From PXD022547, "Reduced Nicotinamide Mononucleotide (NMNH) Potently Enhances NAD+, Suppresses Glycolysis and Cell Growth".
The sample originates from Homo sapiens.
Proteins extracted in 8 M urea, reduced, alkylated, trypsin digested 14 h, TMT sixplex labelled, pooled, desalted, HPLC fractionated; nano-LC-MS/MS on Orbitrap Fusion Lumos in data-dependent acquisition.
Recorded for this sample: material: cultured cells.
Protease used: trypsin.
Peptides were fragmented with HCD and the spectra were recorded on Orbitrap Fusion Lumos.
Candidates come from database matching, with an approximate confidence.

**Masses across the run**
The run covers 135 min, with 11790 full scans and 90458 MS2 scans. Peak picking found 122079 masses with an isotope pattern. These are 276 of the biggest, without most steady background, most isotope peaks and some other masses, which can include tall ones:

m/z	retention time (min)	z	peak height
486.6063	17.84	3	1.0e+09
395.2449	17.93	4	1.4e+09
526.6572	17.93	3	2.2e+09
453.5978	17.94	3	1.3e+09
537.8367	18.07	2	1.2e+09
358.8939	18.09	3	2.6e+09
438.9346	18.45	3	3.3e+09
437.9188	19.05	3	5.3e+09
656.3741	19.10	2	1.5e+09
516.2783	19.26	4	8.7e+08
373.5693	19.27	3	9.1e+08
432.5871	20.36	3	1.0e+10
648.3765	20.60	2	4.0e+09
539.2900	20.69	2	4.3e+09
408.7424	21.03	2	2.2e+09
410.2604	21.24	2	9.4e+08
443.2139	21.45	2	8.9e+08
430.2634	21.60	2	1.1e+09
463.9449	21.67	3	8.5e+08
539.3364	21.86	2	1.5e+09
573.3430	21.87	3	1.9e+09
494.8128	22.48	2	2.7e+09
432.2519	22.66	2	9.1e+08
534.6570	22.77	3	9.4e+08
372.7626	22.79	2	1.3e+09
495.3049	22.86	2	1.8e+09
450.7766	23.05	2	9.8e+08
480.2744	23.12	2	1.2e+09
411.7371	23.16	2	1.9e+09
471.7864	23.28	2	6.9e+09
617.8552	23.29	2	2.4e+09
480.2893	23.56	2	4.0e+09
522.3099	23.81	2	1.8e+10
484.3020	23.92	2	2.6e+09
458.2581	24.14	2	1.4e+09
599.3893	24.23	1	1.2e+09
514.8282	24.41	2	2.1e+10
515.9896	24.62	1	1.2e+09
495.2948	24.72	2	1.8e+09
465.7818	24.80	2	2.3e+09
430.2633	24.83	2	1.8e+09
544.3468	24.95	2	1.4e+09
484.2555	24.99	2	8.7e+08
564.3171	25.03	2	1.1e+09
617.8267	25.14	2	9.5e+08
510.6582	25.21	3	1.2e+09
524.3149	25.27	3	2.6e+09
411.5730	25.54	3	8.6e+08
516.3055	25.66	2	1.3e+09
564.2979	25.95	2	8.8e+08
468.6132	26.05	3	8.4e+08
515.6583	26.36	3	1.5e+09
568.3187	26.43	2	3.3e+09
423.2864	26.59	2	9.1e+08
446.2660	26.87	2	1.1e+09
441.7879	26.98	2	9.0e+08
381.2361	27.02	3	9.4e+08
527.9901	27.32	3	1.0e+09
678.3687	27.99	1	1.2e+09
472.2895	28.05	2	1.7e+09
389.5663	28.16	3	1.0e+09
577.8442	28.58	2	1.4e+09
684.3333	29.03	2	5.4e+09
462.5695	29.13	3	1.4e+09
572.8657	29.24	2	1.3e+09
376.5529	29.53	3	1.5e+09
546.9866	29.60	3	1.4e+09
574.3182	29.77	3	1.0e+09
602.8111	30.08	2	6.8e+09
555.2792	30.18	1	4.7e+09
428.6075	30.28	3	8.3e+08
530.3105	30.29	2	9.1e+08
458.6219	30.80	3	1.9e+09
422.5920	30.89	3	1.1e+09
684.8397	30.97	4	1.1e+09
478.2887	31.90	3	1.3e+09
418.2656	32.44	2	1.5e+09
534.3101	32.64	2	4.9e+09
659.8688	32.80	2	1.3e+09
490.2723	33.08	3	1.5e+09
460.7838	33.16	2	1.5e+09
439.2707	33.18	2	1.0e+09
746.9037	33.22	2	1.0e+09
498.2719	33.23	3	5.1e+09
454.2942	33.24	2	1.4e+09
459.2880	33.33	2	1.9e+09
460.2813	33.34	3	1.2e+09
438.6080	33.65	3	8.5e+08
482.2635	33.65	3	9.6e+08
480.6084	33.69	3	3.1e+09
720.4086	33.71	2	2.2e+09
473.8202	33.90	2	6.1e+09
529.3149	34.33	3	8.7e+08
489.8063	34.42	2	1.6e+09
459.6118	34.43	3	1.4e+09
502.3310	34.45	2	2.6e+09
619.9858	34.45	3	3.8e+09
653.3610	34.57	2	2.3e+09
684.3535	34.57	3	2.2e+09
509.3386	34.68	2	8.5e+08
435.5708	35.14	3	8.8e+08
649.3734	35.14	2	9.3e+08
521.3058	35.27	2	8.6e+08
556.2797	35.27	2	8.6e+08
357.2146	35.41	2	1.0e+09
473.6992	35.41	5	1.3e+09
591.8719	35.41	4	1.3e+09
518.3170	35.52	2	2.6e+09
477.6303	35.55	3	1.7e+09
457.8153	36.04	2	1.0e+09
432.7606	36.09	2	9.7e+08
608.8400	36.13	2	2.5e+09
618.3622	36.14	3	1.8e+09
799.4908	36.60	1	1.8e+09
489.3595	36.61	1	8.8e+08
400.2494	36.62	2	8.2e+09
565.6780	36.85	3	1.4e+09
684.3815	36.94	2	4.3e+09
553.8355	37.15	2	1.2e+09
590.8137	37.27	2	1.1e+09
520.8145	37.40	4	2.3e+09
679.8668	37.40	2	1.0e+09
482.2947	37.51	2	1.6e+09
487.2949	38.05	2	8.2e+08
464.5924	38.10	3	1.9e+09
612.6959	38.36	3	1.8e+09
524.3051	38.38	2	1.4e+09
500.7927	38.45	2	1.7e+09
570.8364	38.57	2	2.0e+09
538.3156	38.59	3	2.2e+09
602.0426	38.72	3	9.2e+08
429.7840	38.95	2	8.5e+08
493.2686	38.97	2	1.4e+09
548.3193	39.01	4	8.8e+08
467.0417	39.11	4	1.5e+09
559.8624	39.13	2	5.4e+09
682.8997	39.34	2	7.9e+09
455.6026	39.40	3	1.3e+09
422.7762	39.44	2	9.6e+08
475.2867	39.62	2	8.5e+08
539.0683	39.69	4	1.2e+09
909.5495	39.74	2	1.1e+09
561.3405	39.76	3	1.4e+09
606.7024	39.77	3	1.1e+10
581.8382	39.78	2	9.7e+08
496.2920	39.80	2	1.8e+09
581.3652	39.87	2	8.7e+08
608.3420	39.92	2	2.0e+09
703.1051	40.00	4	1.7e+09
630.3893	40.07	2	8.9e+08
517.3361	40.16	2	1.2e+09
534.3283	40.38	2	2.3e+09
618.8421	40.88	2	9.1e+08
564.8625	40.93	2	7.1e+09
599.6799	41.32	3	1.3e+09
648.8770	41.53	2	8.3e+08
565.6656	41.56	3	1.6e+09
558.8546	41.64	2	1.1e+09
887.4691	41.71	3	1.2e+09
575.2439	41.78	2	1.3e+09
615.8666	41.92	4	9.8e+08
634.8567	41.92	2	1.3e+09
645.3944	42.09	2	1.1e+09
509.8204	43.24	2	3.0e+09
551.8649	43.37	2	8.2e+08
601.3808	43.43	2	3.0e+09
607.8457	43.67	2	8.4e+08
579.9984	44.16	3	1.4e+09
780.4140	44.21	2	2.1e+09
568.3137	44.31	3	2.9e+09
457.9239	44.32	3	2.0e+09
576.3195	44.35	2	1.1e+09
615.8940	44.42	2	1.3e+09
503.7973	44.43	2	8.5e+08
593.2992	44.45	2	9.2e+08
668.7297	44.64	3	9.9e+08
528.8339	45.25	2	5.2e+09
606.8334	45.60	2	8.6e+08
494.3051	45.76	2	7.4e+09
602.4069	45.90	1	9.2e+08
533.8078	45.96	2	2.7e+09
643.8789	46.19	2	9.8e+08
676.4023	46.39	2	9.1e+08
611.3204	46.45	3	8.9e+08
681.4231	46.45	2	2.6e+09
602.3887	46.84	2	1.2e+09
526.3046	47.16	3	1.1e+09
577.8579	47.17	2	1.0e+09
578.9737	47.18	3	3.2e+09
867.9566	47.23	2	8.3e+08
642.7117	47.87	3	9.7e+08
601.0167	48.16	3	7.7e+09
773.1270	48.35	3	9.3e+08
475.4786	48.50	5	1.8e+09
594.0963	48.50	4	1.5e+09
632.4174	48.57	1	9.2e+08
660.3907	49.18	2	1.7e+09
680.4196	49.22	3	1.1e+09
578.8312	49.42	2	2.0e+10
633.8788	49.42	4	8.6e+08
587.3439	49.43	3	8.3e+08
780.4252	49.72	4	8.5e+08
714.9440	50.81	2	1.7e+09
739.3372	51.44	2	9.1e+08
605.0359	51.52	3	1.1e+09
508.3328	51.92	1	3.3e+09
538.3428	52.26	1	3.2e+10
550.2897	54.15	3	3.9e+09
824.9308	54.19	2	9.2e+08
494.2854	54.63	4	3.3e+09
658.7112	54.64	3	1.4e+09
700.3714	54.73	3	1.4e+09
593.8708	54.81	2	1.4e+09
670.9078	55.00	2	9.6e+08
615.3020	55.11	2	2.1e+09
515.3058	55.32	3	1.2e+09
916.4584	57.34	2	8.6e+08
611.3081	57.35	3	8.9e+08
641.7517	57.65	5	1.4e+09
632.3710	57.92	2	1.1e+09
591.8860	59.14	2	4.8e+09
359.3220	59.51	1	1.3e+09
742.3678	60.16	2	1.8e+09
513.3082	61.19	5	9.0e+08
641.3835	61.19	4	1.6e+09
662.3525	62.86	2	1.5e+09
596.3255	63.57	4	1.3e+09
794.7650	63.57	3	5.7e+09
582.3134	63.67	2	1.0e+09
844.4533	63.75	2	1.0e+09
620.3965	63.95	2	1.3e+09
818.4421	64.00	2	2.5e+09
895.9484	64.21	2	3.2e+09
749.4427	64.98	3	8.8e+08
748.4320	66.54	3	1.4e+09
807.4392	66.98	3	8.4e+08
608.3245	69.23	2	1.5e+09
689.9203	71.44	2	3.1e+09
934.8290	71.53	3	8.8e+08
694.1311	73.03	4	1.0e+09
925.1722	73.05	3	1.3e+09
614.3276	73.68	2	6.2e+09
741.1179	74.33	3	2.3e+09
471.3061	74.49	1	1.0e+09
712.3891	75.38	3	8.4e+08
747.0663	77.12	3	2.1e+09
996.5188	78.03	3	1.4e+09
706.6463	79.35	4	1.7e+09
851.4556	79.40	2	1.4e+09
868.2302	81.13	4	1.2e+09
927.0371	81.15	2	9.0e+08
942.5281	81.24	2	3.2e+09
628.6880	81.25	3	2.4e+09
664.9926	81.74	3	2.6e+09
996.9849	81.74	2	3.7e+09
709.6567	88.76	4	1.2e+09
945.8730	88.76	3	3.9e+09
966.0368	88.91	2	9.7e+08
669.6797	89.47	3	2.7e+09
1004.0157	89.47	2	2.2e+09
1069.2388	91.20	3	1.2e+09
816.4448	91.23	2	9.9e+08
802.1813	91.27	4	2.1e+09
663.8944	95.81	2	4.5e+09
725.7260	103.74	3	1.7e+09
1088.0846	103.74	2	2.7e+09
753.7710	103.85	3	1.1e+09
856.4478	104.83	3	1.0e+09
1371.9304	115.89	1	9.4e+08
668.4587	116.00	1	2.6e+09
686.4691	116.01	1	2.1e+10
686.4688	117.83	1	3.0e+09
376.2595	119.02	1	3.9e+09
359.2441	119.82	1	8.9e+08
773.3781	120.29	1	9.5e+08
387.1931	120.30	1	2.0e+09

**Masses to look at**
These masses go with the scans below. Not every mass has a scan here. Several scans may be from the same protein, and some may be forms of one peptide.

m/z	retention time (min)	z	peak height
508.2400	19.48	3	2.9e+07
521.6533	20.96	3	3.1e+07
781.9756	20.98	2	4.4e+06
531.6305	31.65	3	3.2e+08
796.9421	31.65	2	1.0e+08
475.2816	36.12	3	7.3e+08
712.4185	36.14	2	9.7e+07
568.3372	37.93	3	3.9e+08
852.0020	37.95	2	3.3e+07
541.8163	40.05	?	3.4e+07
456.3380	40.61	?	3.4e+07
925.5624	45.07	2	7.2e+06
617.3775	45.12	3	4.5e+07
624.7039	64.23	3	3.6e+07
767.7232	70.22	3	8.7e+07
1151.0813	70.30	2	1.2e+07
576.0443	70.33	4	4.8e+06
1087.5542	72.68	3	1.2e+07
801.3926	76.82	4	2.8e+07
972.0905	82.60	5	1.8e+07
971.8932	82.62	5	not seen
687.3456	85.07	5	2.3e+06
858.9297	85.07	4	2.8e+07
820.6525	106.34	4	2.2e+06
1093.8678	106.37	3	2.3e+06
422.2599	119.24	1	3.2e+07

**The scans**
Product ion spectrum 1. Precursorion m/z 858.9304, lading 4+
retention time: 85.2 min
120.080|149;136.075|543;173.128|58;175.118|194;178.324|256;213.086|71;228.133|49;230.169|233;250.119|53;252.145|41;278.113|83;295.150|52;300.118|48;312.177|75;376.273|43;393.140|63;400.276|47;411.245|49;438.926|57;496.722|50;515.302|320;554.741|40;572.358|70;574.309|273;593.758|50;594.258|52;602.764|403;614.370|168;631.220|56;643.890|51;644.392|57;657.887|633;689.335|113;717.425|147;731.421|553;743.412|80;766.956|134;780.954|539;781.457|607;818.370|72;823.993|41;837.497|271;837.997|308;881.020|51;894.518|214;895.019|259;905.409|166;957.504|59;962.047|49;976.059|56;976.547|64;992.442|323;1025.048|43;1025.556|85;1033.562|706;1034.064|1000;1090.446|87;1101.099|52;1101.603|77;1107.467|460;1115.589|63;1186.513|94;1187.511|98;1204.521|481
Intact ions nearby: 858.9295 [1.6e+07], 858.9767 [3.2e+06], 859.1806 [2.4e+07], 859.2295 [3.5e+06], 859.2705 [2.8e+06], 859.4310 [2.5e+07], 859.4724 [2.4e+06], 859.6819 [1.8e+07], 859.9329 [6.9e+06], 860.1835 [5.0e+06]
Proposed sequence: (+229.16)-GLDVEDVK(+229.16)FVINYDYPN(+0.98)SSEDYVHR
Conf.: 90%
Next best: none close
Source protein: Probable ATP-dependent RNA helicase DDX17 (DDX17, Q92841)
Explained peaks: 120.080 = immonium F, 136.075 = immonium Y, 175.118 = y1, 213.086 = internal PN(+0.98), 228.133 = internal IN, 230.169 = cleaved tag, 250.119 = internal NY-CO, 278.113 = internal NY, 295.150 = y2-NH3, 300.118 = internal PN(+0.98)S, 312.177 = y2, 393.140 = internal NYD, 400.276 = b2, 411.245 = y3, 496.722 = y8 2+, 515.302 = b3, 572.358 = internal DVK(+229.16), 574.309 = y4, 593.758 = y10-H2O 2+, 594.258 = y10-H2O 2+ isotope, 602.764 = y10 2+, 614.370 = b4, 631.220 = internal PN(+0.98)SSED, 657.887 = b8 2+, 689.335 = y5, 731.421 = b9 2+, 743.412 = b5, 780.954 = b10 2+, 781.457 = b10 2+ isotope, 818.370 = y6, 837.497 = b11 2+, 837.997 = b11 2+ isotope, 894.518 = b12 2+, 895.019 = b12 2+ isotope, 905.409 = y7, 957.504 = b7, 992.442 = y8, 1025.048 = b14-NH3 2+, 1025.556 = b14-NH3 2+ isotope, 1033.562 = b14 2+, 1034.064 = b14 2+ isotope, 1090.446 = y9-NH3, 1107.467 = y9, 1186.513 = y10-H2O, 1187.511 = y10-H2O isotope, 1204.521 = y10

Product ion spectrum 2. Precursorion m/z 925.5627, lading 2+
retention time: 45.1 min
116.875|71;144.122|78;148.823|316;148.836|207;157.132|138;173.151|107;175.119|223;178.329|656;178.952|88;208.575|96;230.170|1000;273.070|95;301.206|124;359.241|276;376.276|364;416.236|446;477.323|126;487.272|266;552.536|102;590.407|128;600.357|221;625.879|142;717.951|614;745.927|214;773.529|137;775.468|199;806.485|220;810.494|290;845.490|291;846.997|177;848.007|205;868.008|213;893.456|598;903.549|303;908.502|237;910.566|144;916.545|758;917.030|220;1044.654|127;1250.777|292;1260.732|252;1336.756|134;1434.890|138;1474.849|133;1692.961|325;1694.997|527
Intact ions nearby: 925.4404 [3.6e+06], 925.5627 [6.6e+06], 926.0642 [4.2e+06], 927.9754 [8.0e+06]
Proposed sequence: (+229.16)-ADAISK(+229.16)SELTK(+229.16)
Conf.: 99%
Next best: none close
Source protein: Septin-6 (SEPTIN6, Q14141)
Explained peaks: 230.170 = cleaved tag, 301.206 = b1, 376.276 = y1, 416.236 = b2, 477.323 = y2, 487.272 = b3, 590.407 = y3, 600.357 = b4, 717.951 = y9 2+, 775.468 = y10 2+, 806.485 = y5, 916.545 = precursor-H2O 2+, 1044.654 = b6, 1250.777 = y7, 1260.732 = b8, 1434.890 = y9, 1474.849 = b10

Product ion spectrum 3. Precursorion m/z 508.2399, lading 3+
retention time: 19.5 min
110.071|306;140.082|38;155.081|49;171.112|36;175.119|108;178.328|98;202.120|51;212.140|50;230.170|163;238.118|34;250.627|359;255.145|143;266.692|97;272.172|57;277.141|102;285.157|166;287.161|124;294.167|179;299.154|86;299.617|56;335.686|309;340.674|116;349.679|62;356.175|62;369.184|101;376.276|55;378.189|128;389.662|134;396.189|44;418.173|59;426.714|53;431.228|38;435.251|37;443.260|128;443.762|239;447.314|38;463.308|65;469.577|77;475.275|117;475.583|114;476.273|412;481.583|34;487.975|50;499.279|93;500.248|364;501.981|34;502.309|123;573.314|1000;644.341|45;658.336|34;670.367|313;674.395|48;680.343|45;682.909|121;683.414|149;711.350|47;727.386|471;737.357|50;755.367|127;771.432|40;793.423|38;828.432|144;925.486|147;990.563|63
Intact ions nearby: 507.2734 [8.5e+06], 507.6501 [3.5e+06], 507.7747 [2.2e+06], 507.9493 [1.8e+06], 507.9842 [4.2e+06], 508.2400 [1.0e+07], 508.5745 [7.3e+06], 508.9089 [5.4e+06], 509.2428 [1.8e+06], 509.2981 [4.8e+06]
Proposed sequence: no reliable match

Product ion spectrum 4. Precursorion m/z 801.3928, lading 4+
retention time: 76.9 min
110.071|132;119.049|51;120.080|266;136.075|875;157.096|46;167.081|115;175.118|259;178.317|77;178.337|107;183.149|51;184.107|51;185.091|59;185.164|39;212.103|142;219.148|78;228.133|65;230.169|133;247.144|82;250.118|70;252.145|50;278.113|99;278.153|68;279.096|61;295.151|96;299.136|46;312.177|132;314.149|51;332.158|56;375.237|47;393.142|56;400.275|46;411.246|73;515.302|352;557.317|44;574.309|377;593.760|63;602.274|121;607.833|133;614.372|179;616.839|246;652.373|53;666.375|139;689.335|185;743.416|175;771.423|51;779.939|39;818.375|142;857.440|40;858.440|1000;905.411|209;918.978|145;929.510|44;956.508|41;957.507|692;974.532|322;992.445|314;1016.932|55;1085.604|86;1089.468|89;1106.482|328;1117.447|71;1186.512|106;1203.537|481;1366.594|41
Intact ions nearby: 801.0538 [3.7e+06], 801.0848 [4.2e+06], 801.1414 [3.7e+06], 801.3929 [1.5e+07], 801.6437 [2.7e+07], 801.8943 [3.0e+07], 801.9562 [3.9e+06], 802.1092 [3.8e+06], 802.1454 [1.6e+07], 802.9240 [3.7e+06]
Relative to scan 1, this peptide measures about 230.15 Da lighter. The peaks in common include that scan's y1, y2, y3, y4, y5, y6, y7 and y8.
Proposed sequence: GLDVEDVK(+229.16)FVINYDYPNSSEDYVHR
Conf.: 99%
Next best: none close
Source protein: Probable ATP-dependent RNA helicase DDX17 (DDX17, Q92841)
Explained peaks: 110.071 = immonium H, 120.080 = immonium F, 136.075 = immonium Y, 175.118 = y1, 184.107 = internal PN-CO, 212.103 = internal PN, 219.148 = internal FV-CO, 228.133 = internal IN, 230.169 = cleaved tag, 247.144 = internal FV, 250.118 = internal NY-CO, 278.113 = internal NY, 279.096 = internal YD, 295.151 = y2-NH3, 299.136 = internal PNS, 312.177 = y2, 393.142 = internal NYD, 411.246 = y3, 574.309 = y4, 593.760 = y10-NH3 2+, 602.274 = y10 2+, 607.833 = b9-H2O 2+, 616.839 = b9 2+, 666.375 = b10 2+, 689.335 = y5, 771.423 = b12-NH3 2+, 779.939 = b12 2+, 818.375 = y6, 905.411 = y7, 918.978 = b14 2+, 992.445 = y8, 1085.604 = b8, 1089.468 = y9-NH3, 1106.482 = y9, 1186.512 = y10-NH3, 1203.537 = y10, 1366.594 = y11

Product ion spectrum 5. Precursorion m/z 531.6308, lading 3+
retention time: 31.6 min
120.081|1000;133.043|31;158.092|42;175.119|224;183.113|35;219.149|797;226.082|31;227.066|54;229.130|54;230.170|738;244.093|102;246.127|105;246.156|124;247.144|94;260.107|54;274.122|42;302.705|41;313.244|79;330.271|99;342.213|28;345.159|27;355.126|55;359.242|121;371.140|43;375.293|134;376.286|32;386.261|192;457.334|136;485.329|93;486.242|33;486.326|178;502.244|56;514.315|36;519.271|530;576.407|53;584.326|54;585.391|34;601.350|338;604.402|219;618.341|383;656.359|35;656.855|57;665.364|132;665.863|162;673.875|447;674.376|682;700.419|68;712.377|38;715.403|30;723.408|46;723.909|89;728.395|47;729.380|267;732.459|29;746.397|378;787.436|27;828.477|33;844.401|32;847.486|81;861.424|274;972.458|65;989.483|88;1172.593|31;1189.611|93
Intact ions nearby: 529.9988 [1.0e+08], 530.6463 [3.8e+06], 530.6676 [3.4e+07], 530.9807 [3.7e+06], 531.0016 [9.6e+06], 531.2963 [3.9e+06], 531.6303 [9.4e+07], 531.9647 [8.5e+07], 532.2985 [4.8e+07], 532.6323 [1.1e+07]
Proposed sequence: FVK(+229.16)QDQVC(+57.02)IAR
Conf.: 99%
Next best: none close
Source protein: Eukaryotic peptide chain release factor GTP-binding subunit ERF3A (GSPT1, P15170) (or a close relative)
Explained peaks: 120.081 = immonium F, 133.043 = immonium C(cam), 158.092 = y1-NH3, 175.119 = y1, 219.149 = a2, 230.170 = cleaved tag, 244.093 = internal QD, 246.127 = internal C(+57.02)I-CO, 246.156 = y2, 247.144 = b2, 260.107 = internal VC(+57.02), 274.122 = internal C(+57.02)I, 302.705 = b3 2+, 342.213 = y3-NH3, 345.159 = internal C(+57.02)IA, 359.242 = y3, 457.334 = internal VK(+229.16), 486.242 = y8-H2O 2+, 486.326 = internal K(+229.16)Q, 502.244 = y4-NH3, 519.271 = y4, 576.407 = a3, 585.391 = internal VK(+229.16)Q, 601.350 = internal K(+229.16)QD, 604.402 = b3, 618.341 = y5, 665.364 = b9-H2O 2+, 665.863 = b9-H2O 2+ isotope, 673.875 = y9 2+, 674.376 = y9 2+ isotope, 700.419 = internal VK(+229.16)QD, 723.408 = y10 2+, 732.459 = b4, 746.397 = y6, 844.401 = y7-NH3, 847.486 = b5, 861.424 = y7, 972.458 = y8-NH3, 989.483 = y8

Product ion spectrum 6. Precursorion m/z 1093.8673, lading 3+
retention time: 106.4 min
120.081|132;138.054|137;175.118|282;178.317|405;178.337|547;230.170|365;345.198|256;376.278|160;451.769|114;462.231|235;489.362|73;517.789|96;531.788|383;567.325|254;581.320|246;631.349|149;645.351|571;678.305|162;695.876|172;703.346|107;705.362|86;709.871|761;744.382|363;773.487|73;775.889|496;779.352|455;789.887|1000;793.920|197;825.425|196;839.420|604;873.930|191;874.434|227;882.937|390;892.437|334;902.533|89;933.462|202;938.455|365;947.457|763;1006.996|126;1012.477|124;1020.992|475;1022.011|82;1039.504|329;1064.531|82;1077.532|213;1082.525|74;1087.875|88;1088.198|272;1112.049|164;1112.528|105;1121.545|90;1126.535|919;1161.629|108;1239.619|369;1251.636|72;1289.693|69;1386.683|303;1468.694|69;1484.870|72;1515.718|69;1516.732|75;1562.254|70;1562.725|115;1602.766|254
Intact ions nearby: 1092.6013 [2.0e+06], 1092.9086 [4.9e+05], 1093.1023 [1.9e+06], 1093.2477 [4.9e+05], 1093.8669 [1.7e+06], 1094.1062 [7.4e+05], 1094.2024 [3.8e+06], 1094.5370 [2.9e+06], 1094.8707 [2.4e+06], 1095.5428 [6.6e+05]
Proposed sequence: (+229.16)-DAK(+229.16)EC(+57.02)VQEC(+57.02)VSEFISFITSEASER
Conf.: 99%
Next best: none close
Source protein: Nuclear transcription factor Y subunit beta (NFYB, P25208)
Explained peaks: 120.081 = immonium F, 175.118 = y1, 230.170 = cleaved tag, 345.198 = b1, 451.769 = b4 2+, 462.231 = y4, 531.788 = b5 2+, 581.320 = b6 2+, 645.351 = b7 2+, 678.305 = y6, 709.871 = b8 2+, 773.487 = b3, 779.352 = y7, 789.887 = b9 2+, 839.420 = b10 2+, 873.930 = b11-H2O 2+, 874.434 = y8-H2O, 882.937 = b11 2+, 892.437 = y8, 902.533 = b4, 938.455 = b12-H2O 2+, 947.457 = b12 2+, 1012.477 = b13-NH3 2+, 1020.992 = b13 2+, 1039.504 = y9, 1077.532 = b14 2+, 1087.875 = precursor-H2O 3+, 1088.198 = precursor-NH3 3+, 1112.049 = b15-H2O 2+, 1112.528 = b15-NH3 2+, 1126.535 = y10, 1161.629 = b6, 1239.619 = y11, 1289.693 = b7, 1386.683 = y12, 1515.718 = y13, 1516.732 = y13 isotope, 1602.766 = y14

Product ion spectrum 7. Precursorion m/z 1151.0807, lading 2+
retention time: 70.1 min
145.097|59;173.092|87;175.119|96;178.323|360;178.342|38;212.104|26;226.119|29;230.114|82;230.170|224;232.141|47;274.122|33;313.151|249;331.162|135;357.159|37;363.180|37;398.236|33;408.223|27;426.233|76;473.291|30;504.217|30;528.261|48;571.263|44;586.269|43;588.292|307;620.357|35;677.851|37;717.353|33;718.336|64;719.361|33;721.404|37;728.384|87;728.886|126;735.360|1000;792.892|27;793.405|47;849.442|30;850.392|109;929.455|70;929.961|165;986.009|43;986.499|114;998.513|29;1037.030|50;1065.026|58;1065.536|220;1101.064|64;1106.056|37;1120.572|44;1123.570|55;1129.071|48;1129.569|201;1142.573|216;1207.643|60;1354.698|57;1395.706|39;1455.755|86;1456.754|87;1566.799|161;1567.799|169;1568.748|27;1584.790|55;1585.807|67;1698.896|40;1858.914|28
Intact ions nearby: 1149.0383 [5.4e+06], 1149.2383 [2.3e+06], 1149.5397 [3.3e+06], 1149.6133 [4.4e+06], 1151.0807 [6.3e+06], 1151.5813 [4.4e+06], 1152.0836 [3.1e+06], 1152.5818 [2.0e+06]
Proposed sequence: TAGTIC(+57.02)LETFK(+229.16)DFPQMGR
Conf.: 99%
Next best: none close
Source protein: Eukaryotic peptide chain release factor GTP-binding subunit ERF3A (GSPT1, P15170) (or a close relative)
Explained peaks: 145.097 = a2, 173.092 = b2, 175.119 = y1, 212.104 = b3-H2O, 226.119 = internal PQ, 230.114 = b3, 230.170 = cleaved tag, 232.141 = y2, 274.122 = internal IC(+57.02), 313.151 = b4-H2O, 331.162 = b4, 357.159 = internal PQM, 363.180 = y3, 426.233 = b5-H2O, 473.291 = internal K(+229.16)D, 571.263 = y5-NH3, 586.269 = b6-H2O, 588.292 = y5, 620.357 = internal FK(+229.16)D, 677.851 = y9 2+, 717.353 = b7, 718.336 = y6-NH3, 721.404 = internal TFK(+229.16)D, 728.384 = y10 2+, 728.886 = y10 2+ isotope, 735.360 = y6, 792.892 = y11 2+, 849.442 = y12 2+, 850.392 = y7, 929.455 = y13 2+, 986.009 = y14 2+, 1065.026 = y16 2+, 1142.573 = precursor-NH3 2+, 1207.643 = y8, 1354.698 = y9, 1455.755 = y10, 1456.754 = y10 isotope, 1566.799 = b12, 1567.799 = y11-NH3, 1584.790 = y11

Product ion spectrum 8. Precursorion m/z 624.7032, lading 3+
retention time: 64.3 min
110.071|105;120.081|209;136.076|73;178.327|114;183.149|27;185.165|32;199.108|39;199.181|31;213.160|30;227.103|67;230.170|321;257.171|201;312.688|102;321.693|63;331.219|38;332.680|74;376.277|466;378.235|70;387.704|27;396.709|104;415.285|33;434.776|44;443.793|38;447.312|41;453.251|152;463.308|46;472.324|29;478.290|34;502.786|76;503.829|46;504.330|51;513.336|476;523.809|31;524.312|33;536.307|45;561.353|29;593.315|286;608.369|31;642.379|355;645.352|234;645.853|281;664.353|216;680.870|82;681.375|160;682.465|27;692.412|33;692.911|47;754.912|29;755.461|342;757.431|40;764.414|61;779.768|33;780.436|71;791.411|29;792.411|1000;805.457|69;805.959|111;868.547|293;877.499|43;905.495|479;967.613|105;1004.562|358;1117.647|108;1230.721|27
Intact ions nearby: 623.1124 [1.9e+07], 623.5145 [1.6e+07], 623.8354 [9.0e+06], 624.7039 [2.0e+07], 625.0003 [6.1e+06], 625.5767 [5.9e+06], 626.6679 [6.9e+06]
Proposed sequence: (+229.16)-TFDAQIVIIEHK(+229.16)
Conf.: 99%
Next best: none close
Source protein: Eukaryotic peptide chain release factor GTP-binding subunit ERF3A (GSPT1, P15170)
Explained peaks: 110.071 = immonium H, 120.081 = immonium F, 185.165 = internal IV-CO, 213.160 = internal IV, 230.170 = cleaved tag, 257.171 = y2 2+, 312.688 = y3-H2O 2+, 321.693 = y3 2+, 331.219 = b1, 376.277 = y1, 378.235 = y4 2+, 434.776 = y5 2+, 478.290 = b2, 513.336 = y2, 593.315 = b3, 642.379 = y3, 664.353 = b4, 755.461 = y4, 764.414 = a5, 792.411 = b5, 868.547 = y5, 877.499 = a6, 905.495 = b6, 967.613 = y6, 1004.562 = b7, 1117.647 = b8, 1230.721 = b9

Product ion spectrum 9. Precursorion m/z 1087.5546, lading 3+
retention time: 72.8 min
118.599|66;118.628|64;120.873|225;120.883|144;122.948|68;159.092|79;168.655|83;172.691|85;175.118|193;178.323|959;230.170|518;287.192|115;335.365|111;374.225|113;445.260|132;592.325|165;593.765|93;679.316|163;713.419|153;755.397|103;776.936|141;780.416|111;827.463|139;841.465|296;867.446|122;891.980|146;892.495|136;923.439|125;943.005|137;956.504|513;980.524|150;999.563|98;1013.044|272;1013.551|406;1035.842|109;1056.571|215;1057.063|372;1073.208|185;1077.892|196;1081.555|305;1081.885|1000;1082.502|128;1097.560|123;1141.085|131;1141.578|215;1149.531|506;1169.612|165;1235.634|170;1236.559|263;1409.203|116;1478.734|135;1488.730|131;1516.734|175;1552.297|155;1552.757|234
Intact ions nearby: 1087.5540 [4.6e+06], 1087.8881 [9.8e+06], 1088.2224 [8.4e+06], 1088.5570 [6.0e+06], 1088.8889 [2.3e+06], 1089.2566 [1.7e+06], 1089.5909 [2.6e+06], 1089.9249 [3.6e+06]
Proposed sequence: (+229.16)-GSAFSTSISK(+229.16)QETELSPEMISSGSWR
Conf.: 99%
Next best: none close
Source protein: Phenylalanine--tRNA ligase alpha subunit (FARSA, Q9Y285)
Explained peaks: 159.092 = immonium W, 175.118 = y1, 230.170 = cleaved tag, 287.192 = b1, 374.225 = b2, 445.260 = b3, 592.325 = b4, 679.316 = y6, 776.936 = b11 2+, 780.416 = b6, 841.465 = b12 2+, 867.446 = b7, 891.980 = b13 2+, 923.439 = y8, 956.504 = b14 2+, 980.524 = b8, 1013.044 = b15 2+, 1013.551 = b15 2+ isotope, 1056.571 = b16 2+, 1057.063 = b16 2+ isotope, 1081.555 = precursor-H2O 3+, 1081.885 = precursor-NH3 3+, 1097.560 = y17 2+, 1141.085 = y18 2+, 1141.578 = y18 2+ isotope, 1149.531 = y10, 1169.612 = b18 2+, 1236.559 = y11, 1478.734 = y25-H2O 2+

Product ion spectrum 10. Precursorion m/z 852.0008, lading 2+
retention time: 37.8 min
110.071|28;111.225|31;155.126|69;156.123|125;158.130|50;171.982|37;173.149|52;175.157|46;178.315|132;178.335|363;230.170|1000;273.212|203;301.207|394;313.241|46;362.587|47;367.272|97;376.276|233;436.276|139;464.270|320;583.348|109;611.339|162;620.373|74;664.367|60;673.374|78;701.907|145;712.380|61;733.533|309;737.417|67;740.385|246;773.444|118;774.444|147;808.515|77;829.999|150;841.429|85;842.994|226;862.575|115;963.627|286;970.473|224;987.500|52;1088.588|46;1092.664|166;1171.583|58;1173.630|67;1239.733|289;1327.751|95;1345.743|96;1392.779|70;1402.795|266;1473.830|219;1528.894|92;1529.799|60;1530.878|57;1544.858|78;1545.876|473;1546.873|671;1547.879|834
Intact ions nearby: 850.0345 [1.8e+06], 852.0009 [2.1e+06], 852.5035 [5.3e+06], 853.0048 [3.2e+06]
Proposed sequence: (+229.16)-AYFETEK(+229.16)K(+229.16)
Conf.: 99%
Next best: none close
Source protein: Eukaryotic peptide chain release factor GTP-binding subunit ERF3A (GSPT1, P15170)
Explained peaks: 230.170 = cleaved tag, 273.212 = a1, 301.207 = b1, 376.276 = y1, 436.276 = a2, 464.270 = b2, 583.348 = a3, 611.339 = b3, 620.373 = y6 2+, 664.367 = b7 2+, 701.907 = y7 2+, 733.533 = y2, 740.385 = b4, 841.429 = b5, 842.994 = precursor-H2O 2+, 862.575 = y3, 963.627 = y4, 970.473 = b6, 1092.664 = y5, 1239.733 = y6, 1402.795 = y7

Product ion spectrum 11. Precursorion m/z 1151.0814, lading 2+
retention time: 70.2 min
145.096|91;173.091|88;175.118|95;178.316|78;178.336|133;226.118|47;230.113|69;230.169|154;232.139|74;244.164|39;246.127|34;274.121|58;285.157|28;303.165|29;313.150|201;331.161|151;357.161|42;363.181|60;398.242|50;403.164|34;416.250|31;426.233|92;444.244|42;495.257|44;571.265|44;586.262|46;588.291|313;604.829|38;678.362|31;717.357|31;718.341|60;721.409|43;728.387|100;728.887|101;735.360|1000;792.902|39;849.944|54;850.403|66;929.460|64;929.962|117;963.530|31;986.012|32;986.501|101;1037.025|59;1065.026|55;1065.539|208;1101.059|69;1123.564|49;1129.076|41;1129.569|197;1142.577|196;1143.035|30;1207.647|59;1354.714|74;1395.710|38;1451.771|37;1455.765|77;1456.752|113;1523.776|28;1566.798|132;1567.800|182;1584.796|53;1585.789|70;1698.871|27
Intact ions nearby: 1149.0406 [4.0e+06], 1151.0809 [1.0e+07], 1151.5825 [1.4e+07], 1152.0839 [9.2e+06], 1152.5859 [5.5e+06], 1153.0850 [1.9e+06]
Same precursor as scan 7 and at about the same time. Recurring here: that scan's y9, y10, y10 2+, y11, y11 2+, y13 2+, y14 2+ and y16 2+.
Proposed sequence: TAGTIC(+57.02)LETFK(+229.16)DFPQMGR
Conf.: 99%
Next best: none close
Source protein: Eukaryotic peptide chain release factor GTP-binding subunit ERF3A (GSPT1, P15170) (or a close relative)
Explained peaks: 145.096 = a2, 173.091 = b2, 175.118 = y1, 226.118 = internal PQ, 230.113 = b3, 230.169 = cleaved tag, 232.139 = y2, 246.127 = internal IC(+57.02)-CO, 274.121 = internal IC(+57.02), 303.165 = a4, 313.150 = b4-H2O, 331.161 = b4, 357.161 = internal PQM, 363.181 = y3, 403.164 = internal C(+57.02)LE, 416.250 = a5, 426.233 = b5-H2O, 444.244 = b5, 571.265 = y5-NH3, 586.262 = b6-H2O, 588.291 = y5, 717.357 = b7, 718.341 = y6-NH3, 721.409 = internal TFK(+229.16)D, 728.387 = y10 2+, 728.887 = y10 2+ isotope, 735.360 = y6, 792.902 = y11 2+, 929.460 = y13 2+, 929.962 = y13 2+ isotope, 986.012 = y14 2+, 1065.026 = y16 2+, 1142.577 = precursor-NH3 2+, 1207.647 = y8, 1354.714 = y9, 1451.771 = b11, 1455.765 = y10, 1566.798 = b12, 1567.800 = b12 isotope, 1584.796 = y11, 1585.789 = y11 isotope

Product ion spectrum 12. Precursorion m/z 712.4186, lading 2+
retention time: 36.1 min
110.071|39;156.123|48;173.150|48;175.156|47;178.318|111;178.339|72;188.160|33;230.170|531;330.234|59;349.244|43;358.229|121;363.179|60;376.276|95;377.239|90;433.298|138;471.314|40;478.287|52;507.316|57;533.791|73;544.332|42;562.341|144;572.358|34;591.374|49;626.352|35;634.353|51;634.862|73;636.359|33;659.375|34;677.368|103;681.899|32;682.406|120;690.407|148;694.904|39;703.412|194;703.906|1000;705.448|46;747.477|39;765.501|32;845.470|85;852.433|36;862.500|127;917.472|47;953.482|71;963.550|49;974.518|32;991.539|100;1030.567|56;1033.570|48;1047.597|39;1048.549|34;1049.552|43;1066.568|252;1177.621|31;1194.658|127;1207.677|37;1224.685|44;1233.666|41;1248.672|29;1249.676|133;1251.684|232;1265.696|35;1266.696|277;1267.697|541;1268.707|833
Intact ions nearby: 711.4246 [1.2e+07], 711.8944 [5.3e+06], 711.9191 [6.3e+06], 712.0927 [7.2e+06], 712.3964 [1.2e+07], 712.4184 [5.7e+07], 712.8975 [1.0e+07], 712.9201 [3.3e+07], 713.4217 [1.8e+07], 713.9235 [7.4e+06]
Proposed sequence: (+229.16)-FTLRDEGK(+229.16)
Conf.: 99%
Next best: none close
Source protein: Eukaryotic peptide chain release factor GTP-binding subunit ERF3A (GSPT1, P15170) (or a close relative)
Explained peaks: 230.170 = cleaved tag, 349.244 = a1, 376.276 = y1, 377.239 = b1, 433.298 = y2, 478.287 = b2, 544.332 = y3-H2O, 562.341 = y3, 591.374 = b3, 677.368 = y4, 703.412 = precursor-H2O 2+, 703.906 = precursor-NH3 2+, 747.477 = b4, 845.470 = b5-NH3, 862.500 = b5, 963.550 = a6, 974.518 = b6-NH3, 991.539 = b6, 1047.597 = y7

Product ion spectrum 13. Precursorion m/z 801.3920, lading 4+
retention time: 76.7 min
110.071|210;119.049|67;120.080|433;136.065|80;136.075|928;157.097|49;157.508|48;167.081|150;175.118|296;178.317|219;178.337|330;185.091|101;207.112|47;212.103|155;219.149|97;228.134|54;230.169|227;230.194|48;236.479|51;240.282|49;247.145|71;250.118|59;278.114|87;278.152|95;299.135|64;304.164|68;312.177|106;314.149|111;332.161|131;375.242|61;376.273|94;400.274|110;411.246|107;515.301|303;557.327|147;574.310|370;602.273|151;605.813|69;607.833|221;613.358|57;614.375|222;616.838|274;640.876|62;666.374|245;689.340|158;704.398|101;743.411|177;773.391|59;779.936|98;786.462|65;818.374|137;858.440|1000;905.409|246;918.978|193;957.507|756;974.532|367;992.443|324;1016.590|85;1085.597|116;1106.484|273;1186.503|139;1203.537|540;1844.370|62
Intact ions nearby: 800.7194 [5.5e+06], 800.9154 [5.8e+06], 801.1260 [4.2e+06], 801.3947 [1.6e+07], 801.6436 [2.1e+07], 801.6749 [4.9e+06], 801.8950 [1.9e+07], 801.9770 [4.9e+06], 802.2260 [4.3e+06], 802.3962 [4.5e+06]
The same precursor as scan 4 and at about the same time. Recurring here: that scan's y4, y5, y6, y7, y8, y9, y10 and y10 2+.
Proposed sequence: GLDVEDVK(+229.16)FVINYDYPNSSEDYVHR
Conf.: 99%
Next best: none close
Source protein: Probable ATP-dependent RNA helicase DDX17 (DDX17, Q92841)
Explained peaks: 110.071 = immonium H, 120.080 = immonium F, 136.075 = immonium Y, 175.118 = y1, 212.103 = internal PN, 219.149 = internal FV-CO, 228.134 = internal IN, 230.169 = cleaved tag, 247.145 = internal FV, 250.118 = internal NY-CO, 278.114 = internal NY, 299.135 = internal PNS, 312.177 = y2, 411.246 = y3, 574.310 = y4, 602.273 = y10 2+, 607.833 = b9-H2O 2+, 616.838 = b9 2+, 666.374 = b10 2+, 689.340 = y5, 779.936 = b12 2+, 818.374 = y6, 905.409 = y7, 918.978 = b14 2+, 992.443 = y8, 1085.597 = b8, 1106.484 = y9, 1186.503 = y10-NH3, 1203.537 = y10

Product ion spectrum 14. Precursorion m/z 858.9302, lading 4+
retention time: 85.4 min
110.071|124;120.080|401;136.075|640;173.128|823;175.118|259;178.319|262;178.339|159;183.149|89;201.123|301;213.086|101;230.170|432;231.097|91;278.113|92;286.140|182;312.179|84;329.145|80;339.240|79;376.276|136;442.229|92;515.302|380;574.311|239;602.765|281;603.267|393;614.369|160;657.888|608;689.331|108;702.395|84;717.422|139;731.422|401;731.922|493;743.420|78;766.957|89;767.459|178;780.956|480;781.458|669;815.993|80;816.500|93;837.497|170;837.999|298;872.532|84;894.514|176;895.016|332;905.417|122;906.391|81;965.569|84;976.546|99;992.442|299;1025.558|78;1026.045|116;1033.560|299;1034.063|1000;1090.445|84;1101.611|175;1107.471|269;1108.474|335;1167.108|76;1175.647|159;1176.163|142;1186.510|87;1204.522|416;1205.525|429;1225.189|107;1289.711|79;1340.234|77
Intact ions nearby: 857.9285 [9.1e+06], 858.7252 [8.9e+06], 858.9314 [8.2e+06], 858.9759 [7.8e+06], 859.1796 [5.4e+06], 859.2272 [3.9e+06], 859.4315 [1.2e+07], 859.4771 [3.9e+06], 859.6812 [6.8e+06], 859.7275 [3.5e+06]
Same precursor as scan 1 and at about the same time. Shared peaks include that scan's y2, y4, y5, y7, y8, y9, y10 and y10 2+.
Proposed sequence: (+229.16)-GLDVEDVK(+229.16)FVINYDYPN(+0.98)SSEDYVHR
Conf.: 90%
Next best: none close
Source protein: Probable ATP-dependent RNA helicase DDX17 (DDX17, Q92841)
Explained peaks: 110.071 = immonium H, 120.080 = immonium F, 136.075 = immonium Y, 175.118 = y1, 213.086 = internal PN(+0.98), 230.170 = cleaved tag, 278.113 = internal NY, 312.179 = y2, 515.302 = b3, 574.311 = y4, 602.765 = y10 2+, 603.267 = y10 2+ isotope, 614.369 = b4, 657.888 = b8 2+, 689.331 = y5, 731.422 = b9 2+, 731.922 = b9 2+ isotope, 743.420 = b5, 780.956 = b10 2+, 781.458 = b10 2+ isotope, 837.497 = b11 2+, 837.999 = b11 2+ isotope, 894.514 = b12 2+, 895.016 = b12 2+ isotope, 905.417 = y7, 992.442 = y8, 1033.560 = b14 2+, 1090.445 = y9-NH3, 1107.471 = y9, 1108.474 = y9 isotope, 1186.510 = y10-H2O, 1204.522 = y10, 1205.525 = y10 isotope

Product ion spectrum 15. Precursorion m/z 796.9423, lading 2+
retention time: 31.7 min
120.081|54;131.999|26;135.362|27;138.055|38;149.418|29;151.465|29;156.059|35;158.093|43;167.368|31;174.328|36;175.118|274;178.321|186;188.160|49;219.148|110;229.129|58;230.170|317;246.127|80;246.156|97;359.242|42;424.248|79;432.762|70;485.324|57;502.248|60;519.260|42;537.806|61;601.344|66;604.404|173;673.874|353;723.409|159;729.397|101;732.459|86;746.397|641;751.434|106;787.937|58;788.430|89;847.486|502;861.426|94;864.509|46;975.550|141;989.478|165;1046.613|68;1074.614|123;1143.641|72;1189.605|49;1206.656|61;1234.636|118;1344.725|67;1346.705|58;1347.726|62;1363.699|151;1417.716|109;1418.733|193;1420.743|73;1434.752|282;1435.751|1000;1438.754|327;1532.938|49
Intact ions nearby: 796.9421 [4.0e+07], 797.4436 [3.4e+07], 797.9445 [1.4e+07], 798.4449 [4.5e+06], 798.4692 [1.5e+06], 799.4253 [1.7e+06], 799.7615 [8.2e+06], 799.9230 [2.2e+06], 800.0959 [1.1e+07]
Same neutral mass as scan 5, at another charge and at about the same time. Recurring here: that scan's y1, y2, y3, y6, y7, y8, y9 2+ and y10 2+.
Proposed sequence: FVK(+229.16)QDQVC(+57.02)IAR
Conf.: 99%
Next best: none close
Source protein: Eukaryotic peptide chain release factor GTP-binding subunit ERF3A (GSPT1, P15170) (or a close relative)
Explained peaks: 120.081 = immonium F, 158.093 = y1-NH3, 175.118 = y1, 219.148 = a2, 229.129 = y2-NH3, 230.170 = cleaved tag, 246.156 = y2, 359.242 = y3, 424.248 = b5 2+, 502.248 = y4-NH3, 537.806 = b7 2+, 604.404 = b3, 673.874 = y9 2+, 723.409 = y10 2+, 732.459 = b4, 746.397 = y6, 787.937 = precursor-H2O 2+, 788.430 = precursor-NH3 2+, 847.486 = b5, 861.426 = y7, 975.550 = b6, 989.478 = y8, 1046.613 = a7, 1074.614 = b7, 1206.656 = a8, 1234.636 = b8, 1347.726 = b9

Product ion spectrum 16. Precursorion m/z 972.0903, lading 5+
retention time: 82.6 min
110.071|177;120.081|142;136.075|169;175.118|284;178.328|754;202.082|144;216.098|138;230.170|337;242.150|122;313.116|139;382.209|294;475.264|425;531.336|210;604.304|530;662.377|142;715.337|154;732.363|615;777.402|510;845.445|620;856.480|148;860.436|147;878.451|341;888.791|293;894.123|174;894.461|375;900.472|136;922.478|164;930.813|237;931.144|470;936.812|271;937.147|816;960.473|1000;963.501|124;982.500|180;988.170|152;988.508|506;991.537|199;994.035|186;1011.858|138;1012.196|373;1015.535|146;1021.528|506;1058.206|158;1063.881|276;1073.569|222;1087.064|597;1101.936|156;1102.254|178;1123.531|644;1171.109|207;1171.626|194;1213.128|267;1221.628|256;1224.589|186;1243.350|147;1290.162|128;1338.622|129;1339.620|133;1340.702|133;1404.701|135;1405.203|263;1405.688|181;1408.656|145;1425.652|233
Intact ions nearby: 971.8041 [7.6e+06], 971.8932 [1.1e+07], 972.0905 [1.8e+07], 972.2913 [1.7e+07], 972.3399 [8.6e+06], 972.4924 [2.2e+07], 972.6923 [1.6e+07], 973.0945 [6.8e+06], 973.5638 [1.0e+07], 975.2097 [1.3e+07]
Proposed sequence: (+229.16)-STLMDTLFNTK(+229.16)FEGEPATHTQPGVQLQSNTYDLQESNVR picked at isotope +1
Conf.: 98%
Next best: none close
Source protein: Septin-6 (SEPTIN6, Q14141)
Explained peaks: 110.071 = immonium H, 120.081 = immonium F, 136.075 = immonium Y, 175.118 = y1, 202.082 = internal SN, 216.098 = internal NT, 230.170 = cleaved tag, 242.150 = internal QL, 382.209 = internal QPGV, 475.264 = y4, 531.336 = b3, 604.304 = y5, 662.377 = b4, 715.337 = y6-NH3, 732.363 = y6, 777.402 = b5, 845.445 = y7, 860.436 = b19 3+, 878.451 = b6, 894.123 = b20 3+, 894.461 = b20 3+ isotope, 936.812 = b21 3+, 937.147 = b21 3+ isotope, 960.473 = y8, 988.170 = b23 3+, 988.508 = b23 3+ isotope, 991.537 = b7, 994.035 = b13 2+, 1063.881 = b25 3+, 1087.064 = b15 2+, 1123.531 = y9, 1171.109 = b17 2+, 1213.128 = b18-NH3 2+, 1221.628 = b18 2+, 1224.589 = y10, 1290.162 = b19 2+, 1338.622 = y11, 1339.620 = y11 isotope, 1340.702 = b20 2+, 1404.701 = b21 2+, 1405.203 = b21 2+ isotope, 1408.656 = y12-NH3, 1425.652 = y12

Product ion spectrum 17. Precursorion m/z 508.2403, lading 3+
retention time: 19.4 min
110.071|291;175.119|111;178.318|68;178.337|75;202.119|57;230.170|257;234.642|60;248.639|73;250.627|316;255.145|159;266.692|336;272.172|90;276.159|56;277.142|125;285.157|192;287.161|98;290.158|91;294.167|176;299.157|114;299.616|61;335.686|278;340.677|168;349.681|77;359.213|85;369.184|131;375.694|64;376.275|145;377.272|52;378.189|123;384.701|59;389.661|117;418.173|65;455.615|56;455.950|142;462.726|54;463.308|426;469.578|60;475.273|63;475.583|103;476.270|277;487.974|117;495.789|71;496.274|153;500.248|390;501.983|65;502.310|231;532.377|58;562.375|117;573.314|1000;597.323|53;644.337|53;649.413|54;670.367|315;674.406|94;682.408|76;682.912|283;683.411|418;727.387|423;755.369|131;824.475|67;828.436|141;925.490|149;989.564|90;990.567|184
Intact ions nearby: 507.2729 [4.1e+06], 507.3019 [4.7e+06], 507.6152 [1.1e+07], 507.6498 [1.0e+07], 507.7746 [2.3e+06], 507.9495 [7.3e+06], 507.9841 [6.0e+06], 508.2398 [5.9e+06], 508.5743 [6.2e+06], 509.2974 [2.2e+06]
Proposed sequence: no reliable match

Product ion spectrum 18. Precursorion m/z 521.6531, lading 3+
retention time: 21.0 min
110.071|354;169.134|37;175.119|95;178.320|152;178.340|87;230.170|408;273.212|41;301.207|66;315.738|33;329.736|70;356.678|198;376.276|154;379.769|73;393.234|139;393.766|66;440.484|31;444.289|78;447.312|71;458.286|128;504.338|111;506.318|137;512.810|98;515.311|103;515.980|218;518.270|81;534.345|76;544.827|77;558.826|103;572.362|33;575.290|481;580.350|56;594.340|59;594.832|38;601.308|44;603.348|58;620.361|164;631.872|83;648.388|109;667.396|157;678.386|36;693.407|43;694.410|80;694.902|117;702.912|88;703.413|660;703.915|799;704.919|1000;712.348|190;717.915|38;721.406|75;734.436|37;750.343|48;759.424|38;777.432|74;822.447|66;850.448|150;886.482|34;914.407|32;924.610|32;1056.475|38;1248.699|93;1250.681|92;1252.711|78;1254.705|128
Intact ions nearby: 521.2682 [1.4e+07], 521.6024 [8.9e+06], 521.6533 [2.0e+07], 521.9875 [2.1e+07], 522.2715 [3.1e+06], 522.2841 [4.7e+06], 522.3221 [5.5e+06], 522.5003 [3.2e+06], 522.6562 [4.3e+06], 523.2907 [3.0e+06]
Proposed sequence: (+229.16)-AK(+229.16)QENSAK(+229.16)
Conf.: 99%
Next best: none close
Source protein: AP-3 complex subunit beta-1 (AP3B1, O00203)
Explained peaks: 230.170 = cleaved tag, 273.212 = a1, 301.207 = b1, 329.736 = b2 2+, 376.276 = y1, 393.766 = b3 2+, 447.312 = y2, 458.286 = b4 2+, 515.311 = b5 2+, 515.980 = precursor-NH3 3+, 534.345 = y3, 558.826 = b6 2+, 594.340 = b7 2+, 631.872 = y7 2+, 648.388 = y4, 759.424 = y5-H2O, 777.432 = y5

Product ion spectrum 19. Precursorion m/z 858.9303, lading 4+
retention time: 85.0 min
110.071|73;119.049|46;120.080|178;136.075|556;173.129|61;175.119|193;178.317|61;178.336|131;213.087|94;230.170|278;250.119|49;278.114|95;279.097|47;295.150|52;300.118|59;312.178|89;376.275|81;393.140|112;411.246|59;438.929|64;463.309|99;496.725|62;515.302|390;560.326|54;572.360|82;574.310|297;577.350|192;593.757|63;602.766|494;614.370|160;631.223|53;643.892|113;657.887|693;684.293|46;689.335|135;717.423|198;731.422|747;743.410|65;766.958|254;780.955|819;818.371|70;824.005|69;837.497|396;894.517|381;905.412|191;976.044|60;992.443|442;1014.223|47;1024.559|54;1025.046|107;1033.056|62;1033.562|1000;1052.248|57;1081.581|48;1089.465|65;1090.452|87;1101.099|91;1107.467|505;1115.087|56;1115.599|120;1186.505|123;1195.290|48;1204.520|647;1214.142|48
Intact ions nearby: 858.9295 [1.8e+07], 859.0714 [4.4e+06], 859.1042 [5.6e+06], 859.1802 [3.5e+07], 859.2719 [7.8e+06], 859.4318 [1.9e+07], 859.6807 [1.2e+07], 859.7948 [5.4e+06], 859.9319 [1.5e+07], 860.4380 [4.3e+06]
The same precursor as scan 1 and at about the same time. The peaks in common include scan 1's y5, y6, y7, y8, y8 2+, y9, y10 and y10 2+.
Proposed sequence: (+229.16)-GLDVEDVK(+229.16)FVINYDYPN(+0.98)SSEDYVHR
Conf.: 99%
Next best: none close
Source protein: Probable ATP-dependent RNA helicase DDX17 (DDX17, Q92841)
Explained peaks: 110.071 = immonium H, 120.080 = immonium F, 136.075 = immonium Y, 175.119 = y1, 213.087 = internal PN(+0.98), 230.170 = cleaved tag, 250.119 = internal NY-CO, 278.114 = internal NY, 279.097 = internal YD, 295.150 = y2-NH3, 300.118 = internal PN(+0.98)S, 312.178 = y2, 393.140 = internal NYD, 411.246 = y3, 496.725 = y8 2+, 515.302 = b3, 572.360 = internal DVK(+229.16), 574.310 = y4, 593.757 = y10-H2O 2+, 602.766 = y10 2+, 614.370 = b4, 631.223 = internal PN(+0.98)SSED, 657.887 = b8 2+, 684.293 = y11 2+, 689.335 = y5, 731.422 = b9 2+, 743.410 = b5, 780.955 = b10 2+, 818.371 = y6, 837.497 = b11 2+, 894.517 = b12 2+, 905.412 = y7, 976.044 = b13 2+, 992.443 = y8, 1024.559 = b14-H2O 2+, 1025.046 = b14-NH3 2+, 1033.562 = b14 2+, 1089.465 = y9-H2O, 1090.452 = y9-NH3, 1107.467 = y9, 1115.087 = b15 2+, 1186.505 = y10-H2O, 1204.520 = y10

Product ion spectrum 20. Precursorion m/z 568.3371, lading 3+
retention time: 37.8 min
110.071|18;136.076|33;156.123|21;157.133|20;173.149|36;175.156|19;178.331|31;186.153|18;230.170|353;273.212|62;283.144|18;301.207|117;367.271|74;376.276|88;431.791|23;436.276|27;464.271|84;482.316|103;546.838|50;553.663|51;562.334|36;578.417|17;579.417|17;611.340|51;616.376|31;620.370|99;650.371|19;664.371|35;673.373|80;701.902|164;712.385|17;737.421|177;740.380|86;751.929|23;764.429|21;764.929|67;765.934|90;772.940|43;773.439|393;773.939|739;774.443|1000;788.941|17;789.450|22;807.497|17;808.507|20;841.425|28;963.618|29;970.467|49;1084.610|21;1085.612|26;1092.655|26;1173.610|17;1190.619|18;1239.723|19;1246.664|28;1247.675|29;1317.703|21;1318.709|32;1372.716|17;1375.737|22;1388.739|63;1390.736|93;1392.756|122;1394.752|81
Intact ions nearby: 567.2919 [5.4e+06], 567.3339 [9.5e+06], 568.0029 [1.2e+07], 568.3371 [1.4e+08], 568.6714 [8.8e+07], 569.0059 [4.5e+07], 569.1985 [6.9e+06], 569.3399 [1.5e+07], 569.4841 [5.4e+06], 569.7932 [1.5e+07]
Same neutral mass as scan 10, in a different charge state and at about the same time. Recurring here: scan 10's b6, b7 2+, y1, y4, y5, y6, y6 2+ and y7 2+.
Proposed sequence: (+229.16)-AYFETEK(+229.16)K(+229.16)
Conf.: 99%
Next best: none close
Source protein: Eukaryotic peptide chain release factor GTP-binding subunit ERF3A (GSPT1, P15170)
Explained peaks: 136.076 = immonium Y, 230.170 = cleaved tag, 273.212 = a1, 301.207 = b1, 367.271 = y2 2+, 376.276 = y1, 431.791 = y3 2+, 436.276 = a2, 464.271 = b2, 482.316 = y4 2+, 546.838 = y5 2+, 562.334 = precursor-H2O 3+, 611.340 = b3, 620.370 = y6 2+, 664.371 = b7 2+, 701.902 = y7 2+, 712.385 = a4, 740.380 = b4, 841.425 = b5, 963.618 = y4, 970.467 = b6, 1092.655 = y5, 1239.723 = y6

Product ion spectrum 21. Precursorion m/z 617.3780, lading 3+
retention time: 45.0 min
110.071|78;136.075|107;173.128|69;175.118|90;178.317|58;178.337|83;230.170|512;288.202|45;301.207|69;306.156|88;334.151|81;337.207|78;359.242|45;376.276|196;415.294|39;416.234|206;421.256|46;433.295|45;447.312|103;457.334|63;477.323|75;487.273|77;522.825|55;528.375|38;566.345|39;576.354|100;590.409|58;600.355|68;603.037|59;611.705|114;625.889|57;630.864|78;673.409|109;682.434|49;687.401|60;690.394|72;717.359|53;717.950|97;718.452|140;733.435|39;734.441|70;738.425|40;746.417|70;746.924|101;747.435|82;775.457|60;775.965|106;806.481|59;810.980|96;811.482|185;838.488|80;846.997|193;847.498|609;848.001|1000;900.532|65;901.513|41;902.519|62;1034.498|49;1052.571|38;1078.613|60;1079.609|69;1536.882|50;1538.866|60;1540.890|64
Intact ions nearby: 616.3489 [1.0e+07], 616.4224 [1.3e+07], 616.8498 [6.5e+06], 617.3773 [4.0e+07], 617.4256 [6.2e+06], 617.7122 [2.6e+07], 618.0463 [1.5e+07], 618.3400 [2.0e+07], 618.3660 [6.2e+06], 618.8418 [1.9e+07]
Same neutral mass as scan 2, at another charge and at about the same time. Shared peaks include scan 2's b3, b4, y1, y2, y3, y5, y9 2+ and y10 2+.
Proposed sequence: (+229.16)-ADAISK(+229.16)SELTK(+229.16)
Conf.: 99%
Next best: none close
Source protein: Septin-6 (SEPTIN6, Q14141)
Explained peaks: 230.170 = cleaved tag, 301.207 = b1, 376.276 = y1, 416.234 = b2, 477.323 = y2, 487.273 = b3, 522.825 = b6 2+, 566.345 = b7 2+, 590.409 = y3, 600.355 = b4, 611.705 = precursor-NH3 3+, 625.889 = y7 2+, 630.864 = b8 2+, 682.434 = y8 2+, 717.950 = y9 2+, 718.452 = y9 2+ isotope, 775.457 = y10 2+, 775.965 = y10 2+ isotope, 806.481 = y5

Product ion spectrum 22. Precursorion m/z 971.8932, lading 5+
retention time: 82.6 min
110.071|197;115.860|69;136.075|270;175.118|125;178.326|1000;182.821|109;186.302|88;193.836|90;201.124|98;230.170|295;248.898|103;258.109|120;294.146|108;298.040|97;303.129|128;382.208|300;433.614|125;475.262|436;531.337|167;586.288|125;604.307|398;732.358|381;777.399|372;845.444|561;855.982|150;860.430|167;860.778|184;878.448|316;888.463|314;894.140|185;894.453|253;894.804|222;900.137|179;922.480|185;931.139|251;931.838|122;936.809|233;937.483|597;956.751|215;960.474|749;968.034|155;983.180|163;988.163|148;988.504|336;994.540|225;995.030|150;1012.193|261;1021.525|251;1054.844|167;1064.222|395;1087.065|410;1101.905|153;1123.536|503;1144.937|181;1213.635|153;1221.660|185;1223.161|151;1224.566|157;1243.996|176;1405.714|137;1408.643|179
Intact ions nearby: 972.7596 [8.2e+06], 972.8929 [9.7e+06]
Proposed sequence: (+229.16)-STLMDTLFNTK(+229.16)FEGEPATHTQPGVQLQSNTYDLQESNVR
Conf.: 90%
Next best: none close
Source protein: Septin-6 (SEPTIN6, Q14141)
Explained peaks: 110.071 = immonium H, 136.075 = immonium Y, 175.118 = y1, 230.170 = cleaved tag, 258.109 = internal QE, 294.146 = y5-NH3 2+, 303.129 = internal SNT, 382.208 = internal QPGV, 475.262 = y4, 531.337 = b3, 586.288 = y5-H2O, 604.307 = y5, 732.358 = y6, 777.399 = b5, 845.444 = y7, 855.982 = b11 2+, 860.430 = b19 3+, 878.448 = b6, 894.140 = b20 3+, 936.809 = b21 3+, 960.474 = y8, 988.163 = b23 3+, 988.504 = b23 3+ isotope, 1087.065 = b15 2+, 1123.536 = y9, 1224.566 = y10, 1408.643 = y12-NH3

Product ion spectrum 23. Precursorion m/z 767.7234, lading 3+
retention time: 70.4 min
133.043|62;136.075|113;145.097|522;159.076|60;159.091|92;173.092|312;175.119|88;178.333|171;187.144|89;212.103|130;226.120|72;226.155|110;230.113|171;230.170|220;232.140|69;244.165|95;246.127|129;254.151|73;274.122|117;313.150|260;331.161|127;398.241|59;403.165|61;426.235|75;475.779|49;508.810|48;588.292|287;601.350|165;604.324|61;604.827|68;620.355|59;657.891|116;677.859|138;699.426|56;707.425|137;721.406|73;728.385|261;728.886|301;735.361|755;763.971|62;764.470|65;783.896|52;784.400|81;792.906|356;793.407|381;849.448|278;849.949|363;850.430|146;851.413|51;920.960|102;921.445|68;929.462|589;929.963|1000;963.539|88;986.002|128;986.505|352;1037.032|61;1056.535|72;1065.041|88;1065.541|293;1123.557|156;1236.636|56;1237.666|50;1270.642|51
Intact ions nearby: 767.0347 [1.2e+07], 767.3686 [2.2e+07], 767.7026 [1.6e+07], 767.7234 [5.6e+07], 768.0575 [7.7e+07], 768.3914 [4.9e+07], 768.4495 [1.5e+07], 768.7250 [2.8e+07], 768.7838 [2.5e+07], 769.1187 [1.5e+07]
The same neutral mass as scan 11, at another charge and at about the same time. Shared peaks include that scan's y2, y5, y6, y10 2+, y11 2+, y13 2+, y14 2+ and y16 2+.
Proposed sequence: TAGTIC(+57.02)LETFK(+229.16)DFPQMGR
Conf.: 99%
Next best: none close
Source protein: Eukaryotic peptide chain release factor GTP-binding subunit ERF3A (GSPT1, P15170) (or a close relative)
Explained peaks: 133.043 = immonium C(cam), 145.097 = a2, 159.076 = internal GT, 173.092 = b2, 175.119 = y1, 212.103 = b3-H2O, 226.120 = internal PQ, 230.113 = b3, 230.170 = cleaved tag, 232.140 = y2, 246.127 = internal IC(+57.02)-CO, 274.122 = internal IC(+57.02), 313.150 = b4-H2O, 331.161 = b4, 403.165 = internal C(+57.02)LE, 426.235 = b5-H2O, 588.292 = y5, 604.324 = y8 2+, 604.827 = y8 2+ isotope, 620.355 = internal FK(+229.16)D, 677.859 = y9 2+, 721.406 = internal TFK(+229.16)D, 728.385 = y10 2+, 728.886 = y10 2+ isotope, 735.361 = y6, 792.906 = y11 2+, 793.407 = y11 2+ isotope, 849.448 = y12 2+, 849.949 = y12 2+ isotope, 929.462 = y13 2+, 929.963 = y13 2+ isotope, 986.002 = y14 2+, 1056.535 = y16-NH3 2+, 1065.041 = y16 2+

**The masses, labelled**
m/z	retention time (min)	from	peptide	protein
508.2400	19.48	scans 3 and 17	unknown	-
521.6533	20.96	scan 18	(+229.16)-AK(+229.16)QENSAK(+229.16)	AP3B1
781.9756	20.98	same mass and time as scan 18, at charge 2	(+229.16)-AK(+229.16)QENSAK(+229.16)	AP3B1
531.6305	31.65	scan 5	FVK(+229.16)QDQVC(+57.02)IAR	GSPT1 (or a close relative)
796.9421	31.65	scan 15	FVK(+229.16)QDQVC(+57.02)IAR	GSPT1 (or a close relative)
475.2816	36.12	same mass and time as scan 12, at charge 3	(+229.16)-FTLRDEGK(+229.16)	GSPT1 (or a close relative)
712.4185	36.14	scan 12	(+229.16)-FTLRDEGK(+229.16)	GSPT1 (or a close relative)
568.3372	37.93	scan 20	(+229.16)-AYFETEK(+229.16)K(+229.16)	GSPT1
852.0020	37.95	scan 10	(+229.16)-AYFETEK(+229.16)K(+229.16)	GSPT1
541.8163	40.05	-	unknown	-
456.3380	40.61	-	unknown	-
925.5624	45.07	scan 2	(+229.16)-ADAISK(+229.16)SELTK(+229.16)	SEPTIN6
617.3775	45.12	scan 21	(+229.16)-ADAISK(+229.16)SELTK(+229.16)	SEPTIN6
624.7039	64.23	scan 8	(+229.16)-TFDAQIVIIEHK(+229.16)	GSPT1
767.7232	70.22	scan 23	TAGTIC(+57.02)LETFK(+229.16)DFPQMGR	GSPT1 (or a close relative)
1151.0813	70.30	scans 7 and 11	TAGTIC(+57.02)LETFK(+229.16)DFPQMGR	GSPT1 (or a close relative)
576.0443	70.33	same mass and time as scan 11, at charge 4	TAGTIC(+57.02)LETFK(+229.16)DFPQMGR	GSPT1 (or a close relative)
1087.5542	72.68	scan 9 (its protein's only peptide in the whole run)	(+229.16)-GSAFSTSISK(+229.16)QETELSPEMISSGSWR	FARSA (rests on one peptide)
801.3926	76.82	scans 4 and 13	GLDVEDVK(+229.16)FVINYDYPNSSEDYVHR	DDX17
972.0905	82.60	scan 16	(+229.16)-STLMDTLFNTK(+229.16)FEGEPATHTQPGVQLQSNTYDLQESNVR picked at isotope +1	SEPTIN6
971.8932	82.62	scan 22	(+229.16)-STLMDTLFNTK(+229.16)FEGEPATHTQPGVQLQSNTYDLQESNVR	SEPTIN6
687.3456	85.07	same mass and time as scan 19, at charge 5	(+229.16)-GLDVEDVK(+229.16)FVINYDYPN(+0.98)SSEDYVHR	DDX17
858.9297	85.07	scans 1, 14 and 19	(+229.16)-GLDVEDVK(+229.16)FVINYDYPN(+0.98)SSEDYVHR	DDX17
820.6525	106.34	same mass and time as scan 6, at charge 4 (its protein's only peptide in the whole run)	(+229.16)-DAK(+229.16)EC(+57.02)VQEC(+57.02)VSEFISFITSEASER	NFYB (rests on one peptide)
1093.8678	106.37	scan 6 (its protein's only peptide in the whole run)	(+229.16)-DAK(+229.16)EC(+57.02)VQEC(+57.02)VSEFISFITSEASER	NFYB (rests on one peptide)
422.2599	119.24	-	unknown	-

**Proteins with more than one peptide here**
- Scans 2, 16, 21 and 22: 2 peptides of Septin-6 (SEPTIN6, Q14141). These scans cover residues 56-94 and 186-196 of its 434 residues.
- Scans 5, 7, 8, 10, 11, 12, 15, 20 and 23: 5 peptides of Eukaryotic peptide chain release factor GTP-binding subunit ERF3A (GSPT1, P15170). These scans cover residues 145-152, 392-403, 446-456 and 459-484 of its 499 residues. 3 of the peptides could also come from a close relative.